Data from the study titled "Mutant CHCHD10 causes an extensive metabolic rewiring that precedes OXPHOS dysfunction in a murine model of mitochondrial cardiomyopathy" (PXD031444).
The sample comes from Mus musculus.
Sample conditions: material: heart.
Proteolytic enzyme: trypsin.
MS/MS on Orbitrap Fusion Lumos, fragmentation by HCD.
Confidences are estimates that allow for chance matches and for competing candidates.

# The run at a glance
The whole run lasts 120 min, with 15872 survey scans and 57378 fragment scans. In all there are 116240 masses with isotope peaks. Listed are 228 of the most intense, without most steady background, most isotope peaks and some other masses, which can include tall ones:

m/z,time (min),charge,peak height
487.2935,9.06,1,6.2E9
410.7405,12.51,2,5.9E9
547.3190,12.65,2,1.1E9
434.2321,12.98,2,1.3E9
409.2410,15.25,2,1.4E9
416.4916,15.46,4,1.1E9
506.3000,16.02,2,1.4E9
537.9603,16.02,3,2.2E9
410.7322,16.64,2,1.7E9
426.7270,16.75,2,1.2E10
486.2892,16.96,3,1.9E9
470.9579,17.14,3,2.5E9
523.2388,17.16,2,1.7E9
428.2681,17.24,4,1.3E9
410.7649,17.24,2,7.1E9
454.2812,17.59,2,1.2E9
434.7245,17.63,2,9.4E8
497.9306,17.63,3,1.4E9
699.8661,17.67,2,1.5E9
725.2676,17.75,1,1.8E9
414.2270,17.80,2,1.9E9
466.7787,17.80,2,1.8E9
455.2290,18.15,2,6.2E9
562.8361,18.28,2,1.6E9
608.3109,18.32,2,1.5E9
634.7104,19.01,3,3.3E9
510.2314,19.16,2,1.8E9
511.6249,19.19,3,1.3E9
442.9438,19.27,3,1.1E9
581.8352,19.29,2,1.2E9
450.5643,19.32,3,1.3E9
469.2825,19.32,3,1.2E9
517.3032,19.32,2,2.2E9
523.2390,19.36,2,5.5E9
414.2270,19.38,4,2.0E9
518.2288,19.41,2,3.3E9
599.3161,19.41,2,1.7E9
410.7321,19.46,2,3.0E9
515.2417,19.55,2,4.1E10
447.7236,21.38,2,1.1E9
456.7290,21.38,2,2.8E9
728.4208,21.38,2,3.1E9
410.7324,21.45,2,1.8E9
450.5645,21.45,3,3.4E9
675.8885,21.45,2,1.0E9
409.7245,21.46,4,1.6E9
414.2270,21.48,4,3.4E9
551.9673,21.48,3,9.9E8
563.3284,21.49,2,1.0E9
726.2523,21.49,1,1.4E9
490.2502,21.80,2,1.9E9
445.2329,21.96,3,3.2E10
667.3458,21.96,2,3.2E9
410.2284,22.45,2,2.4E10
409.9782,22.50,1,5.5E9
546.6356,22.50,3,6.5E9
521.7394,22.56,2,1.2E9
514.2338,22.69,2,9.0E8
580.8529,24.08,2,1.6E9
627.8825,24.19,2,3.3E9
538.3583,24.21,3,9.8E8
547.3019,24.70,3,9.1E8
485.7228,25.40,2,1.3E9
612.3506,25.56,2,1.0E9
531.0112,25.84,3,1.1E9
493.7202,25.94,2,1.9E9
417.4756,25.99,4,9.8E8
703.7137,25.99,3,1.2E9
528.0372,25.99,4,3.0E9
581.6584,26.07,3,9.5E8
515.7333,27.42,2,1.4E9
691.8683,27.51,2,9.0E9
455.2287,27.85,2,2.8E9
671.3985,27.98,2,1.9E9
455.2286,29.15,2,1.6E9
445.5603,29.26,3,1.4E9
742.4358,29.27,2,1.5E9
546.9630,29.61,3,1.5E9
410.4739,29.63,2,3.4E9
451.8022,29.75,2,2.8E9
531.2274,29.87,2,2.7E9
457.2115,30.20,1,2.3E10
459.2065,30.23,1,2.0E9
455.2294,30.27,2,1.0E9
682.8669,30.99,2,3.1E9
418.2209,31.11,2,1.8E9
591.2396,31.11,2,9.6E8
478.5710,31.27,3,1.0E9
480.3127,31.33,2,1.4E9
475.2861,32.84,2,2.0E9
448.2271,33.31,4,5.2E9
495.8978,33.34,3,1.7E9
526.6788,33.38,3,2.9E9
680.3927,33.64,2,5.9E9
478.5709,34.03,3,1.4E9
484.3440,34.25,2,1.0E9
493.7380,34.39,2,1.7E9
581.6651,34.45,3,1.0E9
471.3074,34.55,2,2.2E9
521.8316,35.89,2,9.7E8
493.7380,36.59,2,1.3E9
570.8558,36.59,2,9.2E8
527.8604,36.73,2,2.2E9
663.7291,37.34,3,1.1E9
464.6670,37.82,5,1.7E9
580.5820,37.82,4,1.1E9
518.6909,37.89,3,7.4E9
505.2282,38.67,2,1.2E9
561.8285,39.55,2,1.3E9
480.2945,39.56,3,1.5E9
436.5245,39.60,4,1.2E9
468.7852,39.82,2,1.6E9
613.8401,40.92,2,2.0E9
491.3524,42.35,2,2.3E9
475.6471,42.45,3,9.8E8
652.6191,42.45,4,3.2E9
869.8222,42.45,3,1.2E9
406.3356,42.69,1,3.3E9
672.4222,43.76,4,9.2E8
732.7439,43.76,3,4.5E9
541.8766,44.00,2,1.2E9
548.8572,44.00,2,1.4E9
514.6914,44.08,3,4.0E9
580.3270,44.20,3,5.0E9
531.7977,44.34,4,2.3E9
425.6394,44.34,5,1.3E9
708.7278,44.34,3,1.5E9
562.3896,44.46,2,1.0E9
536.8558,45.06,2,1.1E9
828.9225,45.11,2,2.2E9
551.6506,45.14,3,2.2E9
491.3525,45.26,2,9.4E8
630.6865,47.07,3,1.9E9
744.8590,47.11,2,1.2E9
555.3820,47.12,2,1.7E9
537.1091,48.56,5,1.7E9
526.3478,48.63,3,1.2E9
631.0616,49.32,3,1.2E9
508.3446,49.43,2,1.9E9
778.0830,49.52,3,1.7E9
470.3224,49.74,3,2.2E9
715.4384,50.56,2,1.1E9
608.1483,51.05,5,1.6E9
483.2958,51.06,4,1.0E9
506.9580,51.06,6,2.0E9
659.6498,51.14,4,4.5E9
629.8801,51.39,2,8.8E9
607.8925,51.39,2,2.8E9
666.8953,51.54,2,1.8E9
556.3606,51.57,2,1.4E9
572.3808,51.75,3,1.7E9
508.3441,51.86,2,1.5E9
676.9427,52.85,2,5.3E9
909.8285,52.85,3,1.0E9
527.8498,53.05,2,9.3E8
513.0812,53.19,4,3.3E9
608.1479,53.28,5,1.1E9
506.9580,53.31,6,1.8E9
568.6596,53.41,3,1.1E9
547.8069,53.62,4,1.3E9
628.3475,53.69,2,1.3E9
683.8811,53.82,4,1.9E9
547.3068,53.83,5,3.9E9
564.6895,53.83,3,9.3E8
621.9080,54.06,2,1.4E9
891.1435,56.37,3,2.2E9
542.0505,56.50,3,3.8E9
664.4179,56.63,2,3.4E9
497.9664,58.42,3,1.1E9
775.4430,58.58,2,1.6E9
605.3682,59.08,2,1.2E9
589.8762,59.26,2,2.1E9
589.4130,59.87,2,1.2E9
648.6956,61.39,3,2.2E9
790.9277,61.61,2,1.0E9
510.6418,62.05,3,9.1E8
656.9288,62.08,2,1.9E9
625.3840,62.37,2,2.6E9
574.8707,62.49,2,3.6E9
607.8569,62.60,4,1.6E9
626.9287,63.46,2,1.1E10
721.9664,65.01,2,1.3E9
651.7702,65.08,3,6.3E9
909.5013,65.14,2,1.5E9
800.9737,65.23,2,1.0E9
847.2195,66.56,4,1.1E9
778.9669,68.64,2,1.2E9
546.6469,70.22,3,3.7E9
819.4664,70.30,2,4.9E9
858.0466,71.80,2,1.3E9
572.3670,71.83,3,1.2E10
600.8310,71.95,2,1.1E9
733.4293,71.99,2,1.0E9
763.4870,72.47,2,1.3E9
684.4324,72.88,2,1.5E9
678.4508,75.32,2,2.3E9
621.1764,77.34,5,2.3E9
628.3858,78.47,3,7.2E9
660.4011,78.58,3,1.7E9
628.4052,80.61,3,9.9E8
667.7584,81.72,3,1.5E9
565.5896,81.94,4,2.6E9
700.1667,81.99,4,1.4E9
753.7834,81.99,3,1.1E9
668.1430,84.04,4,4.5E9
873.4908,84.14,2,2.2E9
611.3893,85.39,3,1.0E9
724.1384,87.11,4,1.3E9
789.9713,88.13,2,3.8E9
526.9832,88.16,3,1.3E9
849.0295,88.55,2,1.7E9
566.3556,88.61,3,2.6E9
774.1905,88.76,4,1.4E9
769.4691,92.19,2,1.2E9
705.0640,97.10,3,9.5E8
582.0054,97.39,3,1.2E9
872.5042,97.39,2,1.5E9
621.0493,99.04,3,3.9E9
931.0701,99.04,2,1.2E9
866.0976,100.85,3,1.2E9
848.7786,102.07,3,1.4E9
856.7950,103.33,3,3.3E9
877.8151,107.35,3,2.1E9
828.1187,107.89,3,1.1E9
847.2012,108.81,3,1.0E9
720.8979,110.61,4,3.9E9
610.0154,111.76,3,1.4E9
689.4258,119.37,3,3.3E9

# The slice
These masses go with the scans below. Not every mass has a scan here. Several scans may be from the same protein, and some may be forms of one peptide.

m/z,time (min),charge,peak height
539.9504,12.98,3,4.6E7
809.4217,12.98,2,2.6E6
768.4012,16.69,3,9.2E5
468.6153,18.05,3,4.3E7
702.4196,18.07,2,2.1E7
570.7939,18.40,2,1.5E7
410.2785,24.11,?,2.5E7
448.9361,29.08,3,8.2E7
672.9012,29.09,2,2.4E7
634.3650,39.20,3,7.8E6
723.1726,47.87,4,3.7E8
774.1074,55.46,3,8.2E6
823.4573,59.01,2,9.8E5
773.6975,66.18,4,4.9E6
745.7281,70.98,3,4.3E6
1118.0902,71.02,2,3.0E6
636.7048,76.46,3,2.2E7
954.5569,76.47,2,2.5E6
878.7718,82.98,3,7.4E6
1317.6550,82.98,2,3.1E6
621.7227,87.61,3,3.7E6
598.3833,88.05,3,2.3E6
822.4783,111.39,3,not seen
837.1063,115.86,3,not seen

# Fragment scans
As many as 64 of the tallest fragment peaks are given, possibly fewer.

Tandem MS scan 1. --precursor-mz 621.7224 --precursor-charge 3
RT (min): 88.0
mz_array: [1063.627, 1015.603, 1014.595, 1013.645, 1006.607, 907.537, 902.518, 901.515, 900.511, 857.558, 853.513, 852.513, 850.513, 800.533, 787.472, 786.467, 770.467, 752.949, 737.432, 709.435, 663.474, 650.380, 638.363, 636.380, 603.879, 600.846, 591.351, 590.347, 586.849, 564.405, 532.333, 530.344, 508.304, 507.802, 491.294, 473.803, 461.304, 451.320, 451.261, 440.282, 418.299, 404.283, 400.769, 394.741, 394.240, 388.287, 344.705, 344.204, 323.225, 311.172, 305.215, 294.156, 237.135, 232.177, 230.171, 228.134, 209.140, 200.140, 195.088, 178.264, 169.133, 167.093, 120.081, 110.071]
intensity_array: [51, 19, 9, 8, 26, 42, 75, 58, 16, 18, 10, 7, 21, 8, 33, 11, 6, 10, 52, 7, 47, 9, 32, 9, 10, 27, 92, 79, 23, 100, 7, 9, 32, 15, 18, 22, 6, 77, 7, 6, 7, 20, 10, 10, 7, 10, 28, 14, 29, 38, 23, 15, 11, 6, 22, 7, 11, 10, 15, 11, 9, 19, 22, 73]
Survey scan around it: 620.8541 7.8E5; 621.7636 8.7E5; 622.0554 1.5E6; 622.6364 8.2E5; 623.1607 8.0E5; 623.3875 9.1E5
Peak labels: 451.32 (y1 +K[TMTpro]), 564.41 (y2 +I), 663.47 (y3 +V), 800.53 (y4 +H), 400.77 (y4 2+), 857.56 (y5 +G), 1013.65 (y7 +GV), 491.29 (b1 +[TMTpro]-W), 638.36 (b2 +F), 737.43 (b3 +V), 850.51 (b4 +L), 907.54 (b5 +G), 1006.61 (b6 +V), 1063.63 (b7 +G), 600.85 (b8 2+ +H), 650.38 (b9 2+ +V), 709.44 (a3), 167.09 (internal-GH-CO), 195.09 (internal-GH), 209.14 (internal-HV-CO), 237.14 (internal-HV), 294.16 (internal-VGH), 110.07 (immonium H), 120.08 (immonium F), 305.22 (intact tag)
Best hit: [TMTpro]-WFVLGVGHVIK[TMTpro] (prob. 99%)
Protein: Peptidyl-prolyl cis-trans isomerase FKBP7 (Fkbp7, O54998)

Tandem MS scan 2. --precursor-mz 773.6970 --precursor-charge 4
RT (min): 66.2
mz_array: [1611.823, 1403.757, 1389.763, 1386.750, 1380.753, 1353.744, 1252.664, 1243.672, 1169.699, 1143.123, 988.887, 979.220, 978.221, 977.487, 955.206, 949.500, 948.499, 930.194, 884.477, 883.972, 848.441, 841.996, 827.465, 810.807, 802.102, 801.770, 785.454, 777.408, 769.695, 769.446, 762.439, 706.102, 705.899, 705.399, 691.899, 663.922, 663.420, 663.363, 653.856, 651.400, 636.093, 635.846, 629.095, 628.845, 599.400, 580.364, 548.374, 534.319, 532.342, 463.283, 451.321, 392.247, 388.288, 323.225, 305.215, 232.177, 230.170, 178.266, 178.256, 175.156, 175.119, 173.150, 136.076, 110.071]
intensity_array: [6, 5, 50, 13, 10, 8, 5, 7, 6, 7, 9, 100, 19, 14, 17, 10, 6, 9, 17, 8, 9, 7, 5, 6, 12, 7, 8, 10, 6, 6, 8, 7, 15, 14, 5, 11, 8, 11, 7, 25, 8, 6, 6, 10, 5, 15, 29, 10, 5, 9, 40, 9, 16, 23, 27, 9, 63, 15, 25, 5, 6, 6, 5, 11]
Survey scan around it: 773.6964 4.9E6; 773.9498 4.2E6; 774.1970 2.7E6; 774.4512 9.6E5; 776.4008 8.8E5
Peak labels: 451.32 (y1 +K[TMTpro]), 580.36 (y2 +E), 651.40 (y3 +A), 663.42 (y6 2+ +ELK[TMTpro]), 785.45 (y8 2+ +ED), 842.00 (y9 2+ +I), 392.25 (b1 +[TMTpro]-S), 463.28 (b2 +A), 534.32 (b3 +A), 663.36 (b4 +E), 777.41 (b5 +N), 848.44 (b6 +A), 977.49 (b7 +E), 705.40 (b8 2+ +K[TMTpro]), 883.97 (b11 2+ +IED), 948.50 (b12 2+ +E), 769.45 (precursor-NH3 4+), 305.22 (intact tag), 663.92 (y6 2+ iso1), 705.90 (b8 2+ iso1), 769.70 (precursor-NH3 4+ iso1), 884.48 (b11 2+ iso1)
Best hit: [TMTpro]-SAAENAEK[TMTpro]IEDELK[TMTpro]AEK[TMTpro] (prob. 99%)
Protein: Isoform 2 of Leucine-rich repeat flightless-interacting protein 1 (Lrrfip1, Q3UZ39-2) (or a close relative)

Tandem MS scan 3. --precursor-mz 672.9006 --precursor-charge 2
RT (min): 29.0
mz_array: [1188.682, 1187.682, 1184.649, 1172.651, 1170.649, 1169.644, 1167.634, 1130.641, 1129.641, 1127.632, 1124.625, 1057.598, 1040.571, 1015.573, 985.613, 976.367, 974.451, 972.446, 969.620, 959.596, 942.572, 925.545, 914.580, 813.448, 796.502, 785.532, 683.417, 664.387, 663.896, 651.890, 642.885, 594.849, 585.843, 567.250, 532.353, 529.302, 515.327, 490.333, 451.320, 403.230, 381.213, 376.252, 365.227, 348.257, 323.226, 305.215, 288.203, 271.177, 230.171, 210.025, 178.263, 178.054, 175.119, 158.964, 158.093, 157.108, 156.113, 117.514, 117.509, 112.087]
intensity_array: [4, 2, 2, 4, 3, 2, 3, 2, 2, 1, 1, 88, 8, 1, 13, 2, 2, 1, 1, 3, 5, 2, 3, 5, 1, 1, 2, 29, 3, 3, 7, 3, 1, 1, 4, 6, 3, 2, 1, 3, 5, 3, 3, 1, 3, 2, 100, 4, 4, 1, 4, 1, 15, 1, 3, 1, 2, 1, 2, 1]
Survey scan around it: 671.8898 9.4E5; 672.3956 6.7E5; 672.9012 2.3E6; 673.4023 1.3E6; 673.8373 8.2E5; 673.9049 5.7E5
Peak labels: 175.12 (y1 +R), 288.20 (y2 +L), 403.23 (y3 +D), 813.45 (y7), 376.25 (b1 +[TMTpro]-A), 532.35 (b2 +R), 942.57 (b6), 1057.60 (b7 +D), 529.30 (b7 2+), 585.84 (b8 2+ +L), 157.11 (y1-H2O), 158.09 (y1-NH3), 271.18 (y2-NH3), 515.33 (b2-NH3), 683.42 (b4-NH3), 796.50 (b5-NH3), 925.55 (b6-NH3), 1040.57 (b7-NH3), 348.26 (a1), 914.58 (a6), 663.90 (precursor-H2O 2+), 664.39 (precursor-NH3 2+), 112.09 (immonium R-NH3), 305.22 (intact tag)
Best hit: [TMTpro]-ARPALEDLR (prob. 95%)
Protein: Apolipoprotein A-I (Apoa1, Q00623)

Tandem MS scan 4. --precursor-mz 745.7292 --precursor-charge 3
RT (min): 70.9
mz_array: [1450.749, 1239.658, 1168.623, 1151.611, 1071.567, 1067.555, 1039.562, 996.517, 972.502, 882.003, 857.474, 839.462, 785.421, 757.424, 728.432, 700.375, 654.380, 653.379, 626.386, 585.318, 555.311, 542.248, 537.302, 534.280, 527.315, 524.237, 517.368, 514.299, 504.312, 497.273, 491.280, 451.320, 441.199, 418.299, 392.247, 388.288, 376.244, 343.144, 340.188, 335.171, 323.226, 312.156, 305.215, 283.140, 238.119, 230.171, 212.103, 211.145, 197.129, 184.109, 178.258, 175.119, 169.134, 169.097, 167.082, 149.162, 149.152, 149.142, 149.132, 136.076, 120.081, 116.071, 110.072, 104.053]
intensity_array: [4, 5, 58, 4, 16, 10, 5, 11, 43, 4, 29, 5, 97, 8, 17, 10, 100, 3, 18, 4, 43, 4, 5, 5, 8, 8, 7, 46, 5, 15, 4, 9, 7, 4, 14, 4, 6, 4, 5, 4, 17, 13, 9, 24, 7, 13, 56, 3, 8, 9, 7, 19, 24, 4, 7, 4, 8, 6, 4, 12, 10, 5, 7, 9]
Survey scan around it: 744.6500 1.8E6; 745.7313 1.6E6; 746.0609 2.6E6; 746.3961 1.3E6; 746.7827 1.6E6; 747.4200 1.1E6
Peak labels: 175.12 (y1 +R), 514.30 (y4 +PLE), 728.43 (y6 +TI), 857.47 (y7 +E), 972.50 (y8 +D), 1071.57 (y9 +V), 1168.62 (y10 +P), 1239.66 (y11 +A), 1450.75 (y13 +PN), 392.25 (b1 +[TMTpro]-S), 555.31 (b2 +Y), 654.38 (b3 +V), 785.42 (b4 +M), 996.52 (b6 +PN), 1067.56 (b7 +A), 497.27 (y4-NH3), 839.46 (y7-H2O), 537.30 (b2-H2O), 527.32 (a2), 626.39 (a3), 757.42 (a4), 1039.56 (a7), 169.10 (internal-AP), 169.13 (internal-PV-CO), 184.11 (internal-PN-CO), 197.13 (internal-PV), 211.15 (internal-IP), 212.10 (internal-PN), 283.14 (internal-PNA), 312.16 (internal-PVD), 340.19 (internal-PLE), 343.14 (internal-MPN), 441.20 (internal-PVDE), 542.25 (internal-PVDET), 104.05 (immonium M), 136.08 (immonium Y), 305.22 (intact tag)
Best hit: [TMTpro]-SYVMPNAPVDETIPLER (prob. 99%)
Protein: Endonuclease G, mitochondrial (Endog, O08600)

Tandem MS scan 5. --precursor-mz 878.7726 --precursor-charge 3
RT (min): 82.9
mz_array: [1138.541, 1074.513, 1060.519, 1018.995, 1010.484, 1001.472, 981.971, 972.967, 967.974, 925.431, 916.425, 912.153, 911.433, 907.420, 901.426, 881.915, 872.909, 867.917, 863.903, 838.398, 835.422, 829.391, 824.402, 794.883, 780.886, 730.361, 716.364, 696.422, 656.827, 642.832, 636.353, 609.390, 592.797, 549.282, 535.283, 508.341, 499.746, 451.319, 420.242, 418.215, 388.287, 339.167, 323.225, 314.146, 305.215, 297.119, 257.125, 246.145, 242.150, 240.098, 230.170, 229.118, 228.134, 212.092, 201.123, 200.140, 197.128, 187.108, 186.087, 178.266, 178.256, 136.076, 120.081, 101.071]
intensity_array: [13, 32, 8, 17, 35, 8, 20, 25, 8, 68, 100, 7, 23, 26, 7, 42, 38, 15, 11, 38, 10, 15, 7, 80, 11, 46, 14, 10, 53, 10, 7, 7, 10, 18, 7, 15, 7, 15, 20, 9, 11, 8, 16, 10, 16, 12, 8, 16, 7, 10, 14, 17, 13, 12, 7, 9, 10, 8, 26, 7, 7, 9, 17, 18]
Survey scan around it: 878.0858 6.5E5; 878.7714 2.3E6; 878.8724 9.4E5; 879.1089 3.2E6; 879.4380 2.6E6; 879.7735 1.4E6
Peak labels: 246.15 (y2 +NL), 420.24 (b1 +[TMTpro]-D), 835.42 (b5), 418.22 (b5 2+), 499.75 (b6 2+ +Y), 549.28 (b7 2+ +V), 592.80 (b8 2+ +S), 656.83 (b9 2+ +Q), 730.36 (b10 2+ +F), 794.88 (b11 2+ +E), 838.40 (b12 2+ +S), 881.92 (b13 2+ +S), 925.43 (b14 2+ +S), 981.97 (b15 2+ +L), 1010.48 (b16 2+ +G), 1074.51 (b17 2+ +Q), 1138.54 (b18 2+ +Q), 228.13 (y2-H2O), 229.12 (y2-NH3), 829.39 (b12-H2O 2+), 872.91 (b13-H2O 2+), 916.43 (b14-H2O 2+), 972.97 (b15-H2O 2+), 1001.47 (b16-H2O 2+), 186.09 (internal-GQ), 187.11 (internal-VS), 201.12 (internal-SL), 242.15 (internal-QL), 257.13 (internal-QQ), 314.15 (internal-GQQ), 101.07 (immonium Q), 120.08 (immonium F), 136.08 (immonium Y), 305.22 (intact tag)
Best hit: [TMTpro]-DSGRDYVSQFESSSLGQQLNL (prob. 99%)
Protein: Apolipoprotein A-I (Apoa1, Q00623)

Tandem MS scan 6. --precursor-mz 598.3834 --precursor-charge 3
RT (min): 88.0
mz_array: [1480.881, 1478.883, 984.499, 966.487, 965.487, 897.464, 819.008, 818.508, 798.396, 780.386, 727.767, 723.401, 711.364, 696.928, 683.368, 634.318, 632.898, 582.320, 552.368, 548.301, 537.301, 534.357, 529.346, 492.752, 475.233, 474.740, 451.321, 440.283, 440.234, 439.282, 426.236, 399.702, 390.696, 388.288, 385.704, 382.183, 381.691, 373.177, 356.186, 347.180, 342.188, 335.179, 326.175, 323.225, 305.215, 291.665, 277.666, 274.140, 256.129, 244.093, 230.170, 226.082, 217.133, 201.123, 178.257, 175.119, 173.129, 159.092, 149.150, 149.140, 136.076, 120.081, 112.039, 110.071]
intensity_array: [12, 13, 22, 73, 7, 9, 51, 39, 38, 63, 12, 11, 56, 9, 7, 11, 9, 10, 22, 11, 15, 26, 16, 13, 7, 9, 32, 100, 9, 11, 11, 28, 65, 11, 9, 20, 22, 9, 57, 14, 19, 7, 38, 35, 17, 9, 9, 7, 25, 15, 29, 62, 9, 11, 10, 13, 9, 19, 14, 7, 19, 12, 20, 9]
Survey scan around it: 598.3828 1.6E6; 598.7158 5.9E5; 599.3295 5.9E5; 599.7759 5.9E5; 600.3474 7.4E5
Peak labels: 175.12 (y1 +R), 529.35 (y4 +QLL), 632.90 (b5 2+), 696.93 (b6 2+ +Q), 159.09 (immonium W), 305.22 (intact tag)
Best hit: [TMTpro]-K[TMTpro]LWLDQLLR (prob. 90%)
Protein: [F-actin]-monooxygenase MICAL1 (Mical1, Q8VDP3)

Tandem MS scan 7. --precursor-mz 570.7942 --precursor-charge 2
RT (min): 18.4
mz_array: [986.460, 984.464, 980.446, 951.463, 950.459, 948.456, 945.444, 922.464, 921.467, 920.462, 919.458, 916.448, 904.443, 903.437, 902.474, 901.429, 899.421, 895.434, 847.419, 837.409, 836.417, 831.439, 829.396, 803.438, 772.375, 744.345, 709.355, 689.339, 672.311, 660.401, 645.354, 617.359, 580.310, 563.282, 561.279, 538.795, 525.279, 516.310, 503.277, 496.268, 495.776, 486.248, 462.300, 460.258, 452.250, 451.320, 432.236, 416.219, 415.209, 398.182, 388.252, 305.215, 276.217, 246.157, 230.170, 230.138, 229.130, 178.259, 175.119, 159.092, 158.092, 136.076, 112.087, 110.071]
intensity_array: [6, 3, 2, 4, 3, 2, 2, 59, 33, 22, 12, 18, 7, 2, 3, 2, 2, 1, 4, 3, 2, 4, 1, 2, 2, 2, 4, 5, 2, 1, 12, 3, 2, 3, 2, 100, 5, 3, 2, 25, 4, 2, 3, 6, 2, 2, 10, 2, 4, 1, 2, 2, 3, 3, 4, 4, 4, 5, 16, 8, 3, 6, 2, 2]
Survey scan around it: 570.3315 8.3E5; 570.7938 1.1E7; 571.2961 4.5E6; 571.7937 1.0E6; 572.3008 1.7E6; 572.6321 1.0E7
Peak labels: 175.12 (y1 +R), 246.16 (y2 +A), 561.28 (y5 +AM[Oxidation]P), 689.34 (y7 +AG), 452.25 (b1 +[TMTpro]-M[Oxidation]), 580.31 (b3 +AG), 895.43 (b6 +AM[Oxidation]P), 158.09 (y1-NH3), 229.13 (y2-NH3), 672.31 (y7-NH3), 516.31 (b3-CH4SO), 831.44 (b6-CH4SO), 902.47 (b7-CH4SO), 948.46 (b7-H2O), 538.80 (precursor-CH4SO 2+), 112.09 (immonium R-NH3), 305.22 (intact tag)
Best hit: [TMTpro]-M[Oxidation]AGAM[Oxidation]PAR (prob. 90%)
Protein: Aryl hydrocarbon receptor nuclear translocator 2 (Arnt2, Q61324)

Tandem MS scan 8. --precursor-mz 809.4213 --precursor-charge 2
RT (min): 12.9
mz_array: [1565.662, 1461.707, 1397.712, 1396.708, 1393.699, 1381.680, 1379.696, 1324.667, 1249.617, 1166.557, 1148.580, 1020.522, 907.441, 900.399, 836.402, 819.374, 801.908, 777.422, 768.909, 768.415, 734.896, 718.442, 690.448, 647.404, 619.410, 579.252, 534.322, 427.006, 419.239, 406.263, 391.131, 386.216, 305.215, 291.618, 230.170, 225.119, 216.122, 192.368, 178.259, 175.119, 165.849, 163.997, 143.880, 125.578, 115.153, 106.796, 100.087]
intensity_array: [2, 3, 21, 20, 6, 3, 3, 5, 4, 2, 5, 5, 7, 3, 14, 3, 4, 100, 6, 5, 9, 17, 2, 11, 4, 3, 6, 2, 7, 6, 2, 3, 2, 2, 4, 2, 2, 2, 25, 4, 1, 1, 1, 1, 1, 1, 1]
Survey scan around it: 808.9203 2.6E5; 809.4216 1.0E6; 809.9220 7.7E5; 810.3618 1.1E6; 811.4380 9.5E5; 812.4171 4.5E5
Peak labels: 175.12 (y1 +R), 579.25 (y4 +EQM[Oxidation]), 900.40 (y7 +PHS), 406.26 (b1 +[TMTpro]-T), 534.32 (b2 +Q), 647.40 (b3 +L), 718.44 (b4 +A), 386.22 (y3-CH4SO), 836.40 (y7-CH4SO), 907.44 (y8-CH4SO), 1020.52 (y9-CH4SO), 1148.58 (y10-CH4SO), 619.41 (a3), 690.45 (a4), 777.42 (precursor-CH4SO 2+), 305.22 (intact tag)
Best hit: [TMTpro]-TQLAPHSEQM[Oxidation]R (prob. 99%)
Protein: Apolipoprotein A-I (Apoa1, Q00623)

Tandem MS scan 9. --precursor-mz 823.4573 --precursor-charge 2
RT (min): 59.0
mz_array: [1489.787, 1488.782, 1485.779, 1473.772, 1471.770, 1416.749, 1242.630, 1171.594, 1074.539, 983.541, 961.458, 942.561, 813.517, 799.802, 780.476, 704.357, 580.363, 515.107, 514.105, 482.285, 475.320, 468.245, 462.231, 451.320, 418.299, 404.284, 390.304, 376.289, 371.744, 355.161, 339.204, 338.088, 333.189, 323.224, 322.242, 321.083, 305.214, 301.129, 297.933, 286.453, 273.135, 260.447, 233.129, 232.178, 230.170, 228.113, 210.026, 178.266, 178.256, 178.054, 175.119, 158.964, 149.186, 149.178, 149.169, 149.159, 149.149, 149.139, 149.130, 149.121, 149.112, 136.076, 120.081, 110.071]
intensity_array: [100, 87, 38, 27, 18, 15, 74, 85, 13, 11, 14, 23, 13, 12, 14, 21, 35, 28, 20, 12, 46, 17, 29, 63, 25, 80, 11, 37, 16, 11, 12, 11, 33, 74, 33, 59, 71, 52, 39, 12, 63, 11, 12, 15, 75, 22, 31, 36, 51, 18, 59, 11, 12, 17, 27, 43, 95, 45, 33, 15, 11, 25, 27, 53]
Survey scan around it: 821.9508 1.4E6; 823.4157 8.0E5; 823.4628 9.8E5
Peak labels: 175.12 (y1 +R), 333.19 (y3 +SA), 462.23 (y4 +E), 704.36 (y6 +LQ[Deamidated]), 961.46 (y9 +GAE), 1074.54 (y10 +L), 1171.59 (y11 +P), 1242.63 (y12 +A), 404.28 (b1 +[TMTpro]-V), 475.32 (b2 +A), 813.52 (b6), 942.56 (b7 +E), 376.29 (a1), 339.20 (internal-APLG), 468.25 (internal-PLGAE), 305.21 (intact tag)
Best hit: [TMTpro]-VAPLGAELQ[Deamidated]ESAR (prob. 98%)
Protein: Apolipoprotein A-I (Apoa1, Q00623)

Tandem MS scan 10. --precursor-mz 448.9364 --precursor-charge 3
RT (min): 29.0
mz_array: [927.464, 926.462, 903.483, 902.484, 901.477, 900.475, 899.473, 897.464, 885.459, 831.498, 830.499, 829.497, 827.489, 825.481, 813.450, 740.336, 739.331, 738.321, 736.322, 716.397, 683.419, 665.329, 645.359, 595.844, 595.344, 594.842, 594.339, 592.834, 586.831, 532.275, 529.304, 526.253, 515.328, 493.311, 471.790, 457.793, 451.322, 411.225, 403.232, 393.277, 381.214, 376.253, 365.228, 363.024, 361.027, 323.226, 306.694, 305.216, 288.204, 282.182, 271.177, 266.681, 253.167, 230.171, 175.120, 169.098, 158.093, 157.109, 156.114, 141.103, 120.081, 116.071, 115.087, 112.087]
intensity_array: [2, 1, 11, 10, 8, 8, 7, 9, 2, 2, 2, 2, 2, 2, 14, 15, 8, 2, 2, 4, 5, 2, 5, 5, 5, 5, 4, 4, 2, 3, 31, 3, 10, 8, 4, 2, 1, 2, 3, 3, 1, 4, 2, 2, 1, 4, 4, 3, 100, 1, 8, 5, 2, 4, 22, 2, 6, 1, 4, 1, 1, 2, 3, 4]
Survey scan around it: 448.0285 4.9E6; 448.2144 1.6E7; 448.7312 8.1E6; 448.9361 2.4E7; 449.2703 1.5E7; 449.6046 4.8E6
Same neutral mass as scan 3, at another charge and at about the same time. Shared peaks include that scan's b1, b7 2+, y1, y2, y3 and y7.
Peak labels: 175.12 (y1 +R), 288.20 (y2 +L), 403.23 (y3 +D), 532.28 (y4 +E), 645.36 (y5 +L), 716.40 (y6 +A), 813.45 (y7 +P), 376.25 (b1 +[TMTpro]-A), 266.68 (b2 2+ +R), 471.79 (b6 2+), 529.30 (b7 2+ +D), 157.11 (y1-H2O), 158.09 (y1-NH3), 271.18 (y2-NH3), 515.33 (b2-NH3), 306.69 (b3-NH3 2+), 683.42 (b4-NH3), 141.10 (internal-PA-CO), 169.10 (internal-PA), 282.18 (internal-PAL), 411.23 (internal-PALE), 526.25 (internal-PALED), 112.09 (immonium R-NH3), 305.22 (intact tag)
Best hit: [TMTpro]-ARPALEDLR (prob. 99%)
Protein: Apolipoprotein A-I (Apoa1, Q00623)

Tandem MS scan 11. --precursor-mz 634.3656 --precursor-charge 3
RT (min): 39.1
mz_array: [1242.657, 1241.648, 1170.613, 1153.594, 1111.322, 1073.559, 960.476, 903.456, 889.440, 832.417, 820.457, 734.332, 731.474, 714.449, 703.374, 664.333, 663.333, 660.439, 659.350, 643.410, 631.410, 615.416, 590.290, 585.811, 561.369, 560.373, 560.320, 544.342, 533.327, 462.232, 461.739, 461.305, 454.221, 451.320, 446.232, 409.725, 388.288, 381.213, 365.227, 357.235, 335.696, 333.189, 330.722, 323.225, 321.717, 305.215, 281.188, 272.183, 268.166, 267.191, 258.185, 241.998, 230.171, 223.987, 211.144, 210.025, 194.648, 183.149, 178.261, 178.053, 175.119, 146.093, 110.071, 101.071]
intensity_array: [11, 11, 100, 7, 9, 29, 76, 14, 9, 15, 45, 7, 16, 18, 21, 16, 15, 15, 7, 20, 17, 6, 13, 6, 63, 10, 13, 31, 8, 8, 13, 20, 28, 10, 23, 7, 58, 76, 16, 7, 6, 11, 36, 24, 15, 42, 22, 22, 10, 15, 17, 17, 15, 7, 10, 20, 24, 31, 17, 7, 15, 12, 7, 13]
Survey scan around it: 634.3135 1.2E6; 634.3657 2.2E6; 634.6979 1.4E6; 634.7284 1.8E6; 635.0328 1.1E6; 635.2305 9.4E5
Against scan 9, the neutral mass is about 255.17 Da heavier. Shared peaks include that scan's y1, y3 and y4.
Peak labels: 175.12 (y1 +R), 333.19 (y3 +SA), 462.23 (y4 +E), 590.29 (y5 +Q), 703.37 (y6 +L), 832.42 (y7 +E), 903.46 (y8 +A), 960.48 (y9 +G), 1073.56 (y10 +L), 1170.61 (y11 +P), 585.81 (y11 2+), 1241.65 (y12 +A), 561.37 (b2 +QK[TMTpro]), 281.19 (b2 2+), 660.44 (b3 +V), 330.72 (b3 2+), 731.47 (b4 +A), 1153.59 (y11-NH3), 544.34 (b2-NH3), 272.18 (b2-H2O 2+), 643.41 (b3-NH3), 321.72 (b3-H2O 2+), 714.45 (b4-NH3), 357.24 (b4-H2O 2+), 101.07 (a1), 183.15 (internal-PL-CO), 211.14 (internal-PL), 268.17 (internal-VAP), 305.22 (intact tag), 1242.66 (y12 iso1)
Best hit: QK[TMTpro]VAPLGAELQESAR (prob. 99%)
Protein: Apolipoprotein A-I (Apoa1, Q00623)

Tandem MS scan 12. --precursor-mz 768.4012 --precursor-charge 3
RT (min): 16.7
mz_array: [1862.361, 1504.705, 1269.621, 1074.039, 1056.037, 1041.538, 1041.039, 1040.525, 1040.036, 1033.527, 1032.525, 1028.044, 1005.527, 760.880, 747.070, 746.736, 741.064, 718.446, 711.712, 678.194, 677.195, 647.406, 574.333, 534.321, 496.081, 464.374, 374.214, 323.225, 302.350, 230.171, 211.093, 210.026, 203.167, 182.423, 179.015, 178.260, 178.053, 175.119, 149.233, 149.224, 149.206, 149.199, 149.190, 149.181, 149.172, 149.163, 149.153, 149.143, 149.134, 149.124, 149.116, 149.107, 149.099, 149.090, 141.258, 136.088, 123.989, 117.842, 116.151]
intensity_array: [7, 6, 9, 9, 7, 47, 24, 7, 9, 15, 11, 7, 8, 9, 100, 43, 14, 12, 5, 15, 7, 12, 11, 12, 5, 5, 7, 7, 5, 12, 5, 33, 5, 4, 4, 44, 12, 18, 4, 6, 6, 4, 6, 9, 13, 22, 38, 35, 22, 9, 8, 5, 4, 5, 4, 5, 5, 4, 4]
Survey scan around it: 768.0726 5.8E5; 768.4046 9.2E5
Peak labels: 175.12 (y1 +R), 374.21 (y3 +AQ), 574.33 (y5 +SL), 534.32 (b2 +[TMTpro]-TQ), 647.41 (b3 +L), 718.45 (b4 +A), 1056.04 (b16-NH3 2+), 746.74 (precursor-CH4SO 3+), 747.07 (precursor-CH4SO 3+ iso1)
Best hit: [TMTpro]-TQLAPHSEQM[Oxidation]RESLAQR with an M+1 precursor (prob. 50%); or [TMTpro]-TQLAPH[Oxidation]SEQMRESLAQR with an M+1 precursor (prob. 5%); or [TMTpro]-TQLAP[Oxidation]HSEQMRESLAQR with an M+1 precursor (prob. 5%)
Protein: Apolipoprotein A-I (Apoa1, Q00623), if the peptide is right

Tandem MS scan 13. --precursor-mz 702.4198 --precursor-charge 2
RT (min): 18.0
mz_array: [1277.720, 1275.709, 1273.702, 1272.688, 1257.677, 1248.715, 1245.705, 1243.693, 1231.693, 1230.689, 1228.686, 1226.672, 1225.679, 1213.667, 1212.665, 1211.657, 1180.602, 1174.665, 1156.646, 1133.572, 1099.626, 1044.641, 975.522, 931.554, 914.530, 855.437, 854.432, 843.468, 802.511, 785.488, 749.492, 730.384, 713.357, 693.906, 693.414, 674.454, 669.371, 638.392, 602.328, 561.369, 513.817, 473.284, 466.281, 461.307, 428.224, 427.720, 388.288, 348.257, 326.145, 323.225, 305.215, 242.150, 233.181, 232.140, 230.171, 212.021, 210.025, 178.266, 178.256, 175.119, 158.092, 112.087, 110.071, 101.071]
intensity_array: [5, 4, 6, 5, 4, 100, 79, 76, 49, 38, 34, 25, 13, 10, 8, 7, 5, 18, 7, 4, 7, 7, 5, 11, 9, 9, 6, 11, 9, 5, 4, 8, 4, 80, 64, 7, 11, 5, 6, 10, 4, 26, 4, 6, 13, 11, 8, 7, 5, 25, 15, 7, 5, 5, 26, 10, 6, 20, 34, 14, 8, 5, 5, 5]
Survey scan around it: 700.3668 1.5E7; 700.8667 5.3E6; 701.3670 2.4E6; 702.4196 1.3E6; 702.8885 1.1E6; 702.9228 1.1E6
Peak labels: 175.12 (y1 +R), 232.14 (y2 +G), 473.28 (y4 +LQ), 602.33 (y5 +E), 730.38 (y6 +Q), 843.47 (y7 +L), 638.39 (y8 2+ +K[TMTpro]), 561.37 (b2 +QK[TMTpro]), 674.45 (b3 +L), 802.51 (b4 +Q), 931.55 (b5 +E), 466.28 (b5 2+), 1044.64 (b6 +L), 158.09 (y1-NH3), 713.36 (y6-NH3), 785.49 (b4-NH3), 914.53 (b5-NH3), 513.82 (b6-H2O 2+), 101.07 (a1), 693.41 (precursor-H2O 2+), 693.91 (precursor-NH3 2+), 112.09 (immonium R-NH3), 305.22 (intact tag)
Best hit: QK[TMTpro]LQELQGR (prob. 99%)
Protein: Apolipoprotein A-I (Apoa1, Q00623)

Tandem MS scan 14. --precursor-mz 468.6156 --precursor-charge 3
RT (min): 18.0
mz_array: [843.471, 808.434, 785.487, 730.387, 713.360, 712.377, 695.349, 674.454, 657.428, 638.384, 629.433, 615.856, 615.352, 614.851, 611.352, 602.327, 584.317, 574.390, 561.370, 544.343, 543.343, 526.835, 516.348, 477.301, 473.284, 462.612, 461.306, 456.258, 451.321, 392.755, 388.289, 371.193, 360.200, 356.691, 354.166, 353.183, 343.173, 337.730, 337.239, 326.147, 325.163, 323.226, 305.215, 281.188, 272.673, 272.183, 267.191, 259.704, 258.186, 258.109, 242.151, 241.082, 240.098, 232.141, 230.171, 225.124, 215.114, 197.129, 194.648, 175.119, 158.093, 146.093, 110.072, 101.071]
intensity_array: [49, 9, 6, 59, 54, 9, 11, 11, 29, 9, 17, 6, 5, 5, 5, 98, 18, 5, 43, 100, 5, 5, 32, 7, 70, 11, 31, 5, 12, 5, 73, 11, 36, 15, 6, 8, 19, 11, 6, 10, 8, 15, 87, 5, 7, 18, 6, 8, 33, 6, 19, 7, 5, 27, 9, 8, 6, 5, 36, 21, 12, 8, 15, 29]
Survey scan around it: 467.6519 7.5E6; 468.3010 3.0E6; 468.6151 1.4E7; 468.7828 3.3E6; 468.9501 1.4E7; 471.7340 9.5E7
Same neutral mass as scan 13, in a different charge state and at about the same time. Shared peaks include that scan's b3, y1, y2, y4, y5, y6, y7 and y8 2+.
Peak labels: 175.12 (y1 +R), 232.14 (y2 +G), 360.20 (y3 +Q), 473.28 (y4 +L), 602.33 (y5 +E), 730.39 (y6 +Q), 843.47 (y7 +L), 638.38 (y8 2+ +K[TMTpro]), 561.37 (b2 +QK[TMTpro]), 281.19 (b2 2+), 674.45 (b3 +L), 337.73 (b3 2+), 158.09 (y1-NH3), 215.11 (y2-NH3), 343.17 (y3-NH3), 456.26 (y4-NH3), 584.32 (y5-H2O), 712.38 (y6-H2O), 713.36 (y6-NH3), 356.69 (y6-H2O 2+), 544.34 (b2-NH3), 272.18 (b2-H2O 2+), 272.67 (b2-NH3 2+), 657.43 (b3-NH3), 785.49 (b4-NH3), 392.76 (b4-H2O 2+), 101.07 (a1), 462.61 (precursor-H2O 3+), 240.10 (internal-QE-H2O), 242.15 (internal-LQ), 258.11 (internal-QE), 353.18 (internal-LQE-H2O), 371.19 (internal-LQE), 305.22 (intact tag)
Best hit: QK[TMTpro]LQELQGR (prob. 99%)
Protein: Apolipoprotein A-I (Apoa1, Q00623)

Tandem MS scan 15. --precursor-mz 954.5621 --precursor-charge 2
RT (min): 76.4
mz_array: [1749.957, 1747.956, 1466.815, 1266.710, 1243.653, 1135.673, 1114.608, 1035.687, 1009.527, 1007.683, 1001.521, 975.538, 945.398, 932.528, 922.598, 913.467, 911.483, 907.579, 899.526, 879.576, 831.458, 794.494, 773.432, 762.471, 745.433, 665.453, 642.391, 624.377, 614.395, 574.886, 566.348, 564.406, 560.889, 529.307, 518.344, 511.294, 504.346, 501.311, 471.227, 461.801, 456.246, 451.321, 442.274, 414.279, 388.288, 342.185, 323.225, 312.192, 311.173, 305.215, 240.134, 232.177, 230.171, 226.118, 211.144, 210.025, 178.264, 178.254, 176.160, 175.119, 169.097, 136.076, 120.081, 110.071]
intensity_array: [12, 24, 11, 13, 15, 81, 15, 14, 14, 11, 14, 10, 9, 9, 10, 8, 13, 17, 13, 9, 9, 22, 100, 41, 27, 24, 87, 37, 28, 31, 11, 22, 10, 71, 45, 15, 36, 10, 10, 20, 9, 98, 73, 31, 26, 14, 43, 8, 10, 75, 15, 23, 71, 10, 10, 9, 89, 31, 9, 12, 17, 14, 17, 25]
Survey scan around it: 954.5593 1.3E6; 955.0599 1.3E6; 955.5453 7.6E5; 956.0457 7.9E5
Peak labels: 451.32 (y1 +K[TMTpro]), 564.41 (y2 +L), 665.45 (y3 +T), 794.49 (y4 +E), 907.58 (y5 +L), 1135.67 (y7 +PM), 1266.71 (y8 +M), 442.27 (b1 +[TMTpro]-H), 529.31 (b2 +S), 642.39 (b3 +L), 773.43 (b4 +M), 1001.52 (b6 +PM), 1114.61 (b7 +L), 1243.65 (b8 +E), 511.29 (b2-H2O), 624.38 (b3-H2O), 414.28 (a1), 501.31 (a2), 614.40 (a3), 745.43 (a4), 342.19 (internal-LMP), 471.23 (internal-PMLE), 110.07 (immonium H), 305.22 (intact tag)
Best hit: [TMTpro]-HSLMPMLETLK[TMTpro] (prob. 90%)
Protein: Apolipoprotein A-I (Apoa1, Q00623)

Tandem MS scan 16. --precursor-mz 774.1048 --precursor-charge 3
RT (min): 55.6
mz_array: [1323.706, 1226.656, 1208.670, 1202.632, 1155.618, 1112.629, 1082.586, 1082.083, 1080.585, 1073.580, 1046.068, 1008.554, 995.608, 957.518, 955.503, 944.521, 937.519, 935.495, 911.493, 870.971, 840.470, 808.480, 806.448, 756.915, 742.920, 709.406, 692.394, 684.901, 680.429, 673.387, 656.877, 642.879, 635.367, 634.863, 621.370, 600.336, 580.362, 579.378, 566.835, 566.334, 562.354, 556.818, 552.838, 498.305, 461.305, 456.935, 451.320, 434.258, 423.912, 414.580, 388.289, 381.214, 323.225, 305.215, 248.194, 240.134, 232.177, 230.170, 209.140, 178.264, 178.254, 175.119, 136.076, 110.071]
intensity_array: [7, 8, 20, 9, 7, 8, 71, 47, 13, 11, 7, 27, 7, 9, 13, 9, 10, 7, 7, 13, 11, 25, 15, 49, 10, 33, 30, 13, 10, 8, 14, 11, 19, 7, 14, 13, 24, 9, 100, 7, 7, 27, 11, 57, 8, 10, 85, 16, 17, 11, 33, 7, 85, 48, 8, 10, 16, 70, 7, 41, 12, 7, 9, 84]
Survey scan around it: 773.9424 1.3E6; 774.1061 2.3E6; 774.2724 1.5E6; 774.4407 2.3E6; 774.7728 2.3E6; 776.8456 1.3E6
Peak labels: 451.32 (y1 +K[TMTpro]), 580.36 (y2 +E), 709.41 (y3 +E), 808.48 (y4 +V), 937.52 (y5 +E), 1008.55 (y6 +A), 1208.67 (y8 +SL), 1323.71 (y9 +D), 434.26 (b1 +[TMTpro]-E), 1112.63 (b4 +MK[TMTpro]D), 556.82 (b4 2+), 600.34 (b5 2+ +S), 656.88 (b6 2+ +L), 692.39 (b7 2+ +A), 756.92 (b8 2+ +E), 806.45 (b9 2+ +V), 870.97 (b10 2+ +E), 935.50 (b11 2+ +E), 562.35 (y2-H2O), 635.37 (internal-K[TMTpro]DS), 305.22 (intact tag)
Best hit: [TMTpro]-EMK[TMTpro]DSLAEVEEK[TMTpro] (prob. 99%)
Protein: Isoform 2 of Leucine-rich repeat flightless-interacting protein 1 (Lrrfip1, Q3UZ39-2) (or a close relative)

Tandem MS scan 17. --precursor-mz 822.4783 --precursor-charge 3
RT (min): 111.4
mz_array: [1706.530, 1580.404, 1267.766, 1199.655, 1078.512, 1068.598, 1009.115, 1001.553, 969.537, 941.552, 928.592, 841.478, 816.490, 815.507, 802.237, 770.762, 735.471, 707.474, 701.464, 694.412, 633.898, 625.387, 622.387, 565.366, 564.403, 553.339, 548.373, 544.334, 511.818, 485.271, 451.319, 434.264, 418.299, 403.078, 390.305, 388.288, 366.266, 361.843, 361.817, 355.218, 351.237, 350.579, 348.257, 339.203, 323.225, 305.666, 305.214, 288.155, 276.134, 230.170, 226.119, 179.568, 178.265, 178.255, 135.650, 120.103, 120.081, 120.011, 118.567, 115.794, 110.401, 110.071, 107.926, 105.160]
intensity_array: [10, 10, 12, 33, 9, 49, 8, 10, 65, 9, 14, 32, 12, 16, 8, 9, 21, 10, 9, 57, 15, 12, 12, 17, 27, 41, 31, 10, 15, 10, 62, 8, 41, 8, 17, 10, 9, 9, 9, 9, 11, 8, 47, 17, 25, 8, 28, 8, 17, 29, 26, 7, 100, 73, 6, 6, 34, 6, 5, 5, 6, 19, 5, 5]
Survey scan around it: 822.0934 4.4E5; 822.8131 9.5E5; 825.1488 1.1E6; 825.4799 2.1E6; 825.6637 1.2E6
Peak labels: 451.32 (y1 +K[TMTpro]), 564.40 (y2 +L), 701.46 (y3 +H), 351.24 (y3 2+), 815.51 (y4 +N), 928.59 (y5 +L), 633.90 (y8 2+ +PQL), 418.30 (b1 +[TMTpro]-I), 565.37 (b2 +F), 694.41 (b3 +E), 841.48 (b4 +F), 969.54 (b5 +Q), 1068.60 (b6 +V), 1199.66 (b7 +M), 625.39 (y8-NH3 2+), 390.31 (a1), 226.12 (internal-PQ), 276.13 (internal-FQ), 339.20 (internal-PQL), 110.07 (immonium H), 120.08 (immonium F), 305.21 (intact tag)
Best hit: [TMTpro]-IFEFQVMPQLLNHLK[TMTpro] (prob. 99%)
Protein: Programmed cell death protein 2 (Pdcd2, P46718)

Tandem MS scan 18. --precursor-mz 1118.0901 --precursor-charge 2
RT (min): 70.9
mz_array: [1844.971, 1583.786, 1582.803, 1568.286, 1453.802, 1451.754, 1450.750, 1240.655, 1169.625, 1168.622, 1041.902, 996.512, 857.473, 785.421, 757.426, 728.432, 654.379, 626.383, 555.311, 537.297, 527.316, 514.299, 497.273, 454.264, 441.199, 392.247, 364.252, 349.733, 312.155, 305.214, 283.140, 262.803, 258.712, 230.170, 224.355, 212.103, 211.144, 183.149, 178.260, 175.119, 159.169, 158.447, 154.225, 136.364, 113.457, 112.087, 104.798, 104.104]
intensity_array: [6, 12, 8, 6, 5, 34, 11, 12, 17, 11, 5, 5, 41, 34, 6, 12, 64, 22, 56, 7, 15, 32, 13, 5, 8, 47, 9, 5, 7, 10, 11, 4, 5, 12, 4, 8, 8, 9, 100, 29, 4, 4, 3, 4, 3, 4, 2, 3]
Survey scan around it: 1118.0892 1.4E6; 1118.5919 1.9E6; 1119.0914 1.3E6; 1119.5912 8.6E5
The same neutral mass as scan 4, at another charge and at about the same time. Recurring here: scan 4's b4, b6, y1, y4, y6, y7, y10 and y13.
Peak labels: 175.12 (y1 +R), 514.30 (y4 +PLE), 728.43 (y6 +TI), 857.47 (y7 +E), 1168.62 (y10 +PVD), 1450.75 (y13 +PNA), 392.25 (b1 +[TMTpro]-S), 555.31 (b2 +Y), 654.38 (b3 +V), 785.42 (b4 +M), 996.51 (b6 +PN), 497.27 (y4-NH3), 537.30 (b2-H2O), 364.25 (a1), 527.32 (a2), 626.38 (a3), 757.43 (a4), 183.15 (internal-IP-CO), 211.14 (internal-IP), 212.10 (internal-PN), 283.14 (internal-PNA), 312.16 (internal-PVD), 441.20 (internal-PVDE), 112.09 (immonium R-NH3), 305.21 (intact tag)
Best hit: [TMTpro]-SYVMPNAPVDETIPLER (prob. 99%)
Protein: Endonuclease G, mitochondrial (Endog, O08600)

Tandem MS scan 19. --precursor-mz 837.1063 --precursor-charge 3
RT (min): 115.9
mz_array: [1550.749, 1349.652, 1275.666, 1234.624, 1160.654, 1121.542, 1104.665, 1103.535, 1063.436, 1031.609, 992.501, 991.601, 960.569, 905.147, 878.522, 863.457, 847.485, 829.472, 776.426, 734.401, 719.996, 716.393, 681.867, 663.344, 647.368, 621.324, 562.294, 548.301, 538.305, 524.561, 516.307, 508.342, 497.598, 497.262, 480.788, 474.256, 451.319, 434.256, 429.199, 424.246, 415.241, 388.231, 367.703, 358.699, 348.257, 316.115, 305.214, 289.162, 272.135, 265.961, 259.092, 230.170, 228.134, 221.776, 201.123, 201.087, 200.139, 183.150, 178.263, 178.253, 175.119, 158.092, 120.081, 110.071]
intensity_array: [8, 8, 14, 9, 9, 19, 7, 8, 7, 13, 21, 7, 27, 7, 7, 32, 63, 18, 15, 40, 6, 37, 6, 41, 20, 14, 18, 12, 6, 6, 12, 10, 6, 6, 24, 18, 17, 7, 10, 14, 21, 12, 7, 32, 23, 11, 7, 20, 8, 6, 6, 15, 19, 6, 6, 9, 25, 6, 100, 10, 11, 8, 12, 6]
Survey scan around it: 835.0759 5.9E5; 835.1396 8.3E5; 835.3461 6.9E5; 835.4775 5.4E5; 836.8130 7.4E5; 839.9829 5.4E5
Peak labels: 175.12 (y1 +R), 289.16 (y3 +GG), 388.23 (y4 +V), 562.29 (y6 +SS), 663.34 (y7 +T), 776.43 (y8 +L), 863.46 (y9 +S), 992.50 (y10 +E), 1121.54 (y11 +E), 1234.62 (y12 +L), 1349.65 (y13 +D), 434.26 (b1 +[TMTpro]-E), 548.30 (b2 +N), 647.37 (b3 +V), 734.40 (b4 +S), 847.49 (b5 +L), 960.57 (b6 +L), 1031.61 (b7 +A), 1160.65 (b8 +E), 1275.67 (b9 +D), 158.09 (y1-NH3), 272.14 (y3-NH3), 1103.54 (y11-H2O), 716.39 (b4-H2O), 829.47 (b5-H2O), 201.09 (internal-AE), 201.12 (internal-SL), 259.09 (internal-EE), 316.12 (internal-AED), 429.20 (internal-LAED), 305.21 (intact tag)
Best hit: [TMTpro]-ENVSLLAEDLEESLTSSVGGR (prob. 99%)
Protein: Nuclear pore complex protein Nup133 (Nup133, Q8R0G9)

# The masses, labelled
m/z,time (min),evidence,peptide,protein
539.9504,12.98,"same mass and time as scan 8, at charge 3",[TMTpro]-TQLAPHSEQM[Oxidation]R,Apoa1
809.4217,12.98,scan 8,[TMTpro]-TQLAPHSEQM[Oxidation]R,Apoa1
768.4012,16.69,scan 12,[TMTpro]-TQLAPHSEQM[Oxidation]RESLAQR with an M+1 precursor (only a guess),"Apoa1, if the peptide is right"
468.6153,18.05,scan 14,QK[TMTpro]LQELQGR,Apoa1
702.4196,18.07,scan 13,QK[TMTpro]LQELQGR,Apoa1
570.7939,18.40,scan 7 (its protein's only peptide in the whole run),[TMTpro]-M[Oxidation]AGAM[Oxidation]PAR,Arnt2 (rests on one peptide)
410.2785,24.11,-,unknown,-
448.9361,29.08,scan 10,[TMTpro]-ARPALEDLR,Apoa1
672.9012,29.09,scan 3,[TMTpro]-ARPALEDLR,Apoa1
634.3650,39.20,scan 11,QK[TMTpro]VAPLGAELQESAR,Apoa1
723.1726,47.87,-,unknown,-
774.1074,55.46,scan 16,[TMTpro]-EMK[TMTpro]DSLAEVEEK[TMTpro],Lrrfip1 (or a close relative)
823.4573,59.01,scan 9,[TMTpro]-VAPLGAELQ[Deamidated]ESAR,Apoa1
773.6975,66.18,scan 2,[TMTpro]-SAAENAEK[TMTpro]IEDELK[TMTpro]AEK[TMTpro],Lrrfip1 (or a close relative)
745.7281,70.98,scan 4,[TMTpro]-SYVMPNAPVDETIPLER,Endog
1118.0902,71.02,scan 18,[TMTpro]-SYVMPNAPVDETIPLER,Endog
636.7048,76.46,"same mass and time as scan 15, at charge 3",[TMTpro]-HSLMPMLETLK[TMTpro],Apoa1
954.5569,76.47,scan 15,[TMTpro]-HSLMPMLETLK[TMTpro],Apoa1
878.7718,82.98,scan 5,[TMTpro]-DSGRDYVSQFESSSLGQQLNL,Apoa1
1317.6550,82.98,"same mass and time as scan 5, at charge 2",[TMTpro]-DSGRDYVSQFESSSLGQQLNL,Apoa1
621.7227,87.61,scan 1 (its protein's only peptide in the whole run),[TMTpro]-WFVLGVGHVIK[TMTpro],Fkbp7 (rests on one peptide)
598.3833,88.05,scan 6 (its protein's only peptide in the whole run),[TMTpro]-K[TMTpro]LWLDQLLR,Mical1 (rests on one peptide)
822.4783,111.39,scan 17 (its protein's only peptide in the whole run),[TMTpro]-IFEFQVMPQLLNHLK[TMTpro],Pdcd2 (rests on one peptide)
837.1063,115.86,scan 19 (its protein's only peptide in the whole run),[TMTpro]-ENVSLLAEDLEESLTSSVGGR,Nup133 (rests on one peptide)

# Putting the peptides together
- Scans 2 and 16: 2 peptides of Isoform 2 of Leucine-rich repeat flightless-interacting protein 1 (Lrrfip1, Q3UZ39-2). These scans cover residues 275-286 and 570-586 of its 628 residues. Each could also come from a close relative.
- Scans 3, 5, 8, 9, 10, 11, 13, 14 and 15: 7 peptides of Apolipoprotein A-I (Apoa1, Q00623). These scans cover residues 47-67, 140-163, 184-194 and 228-247 of its 264 residues. Scan 12 may belong here too.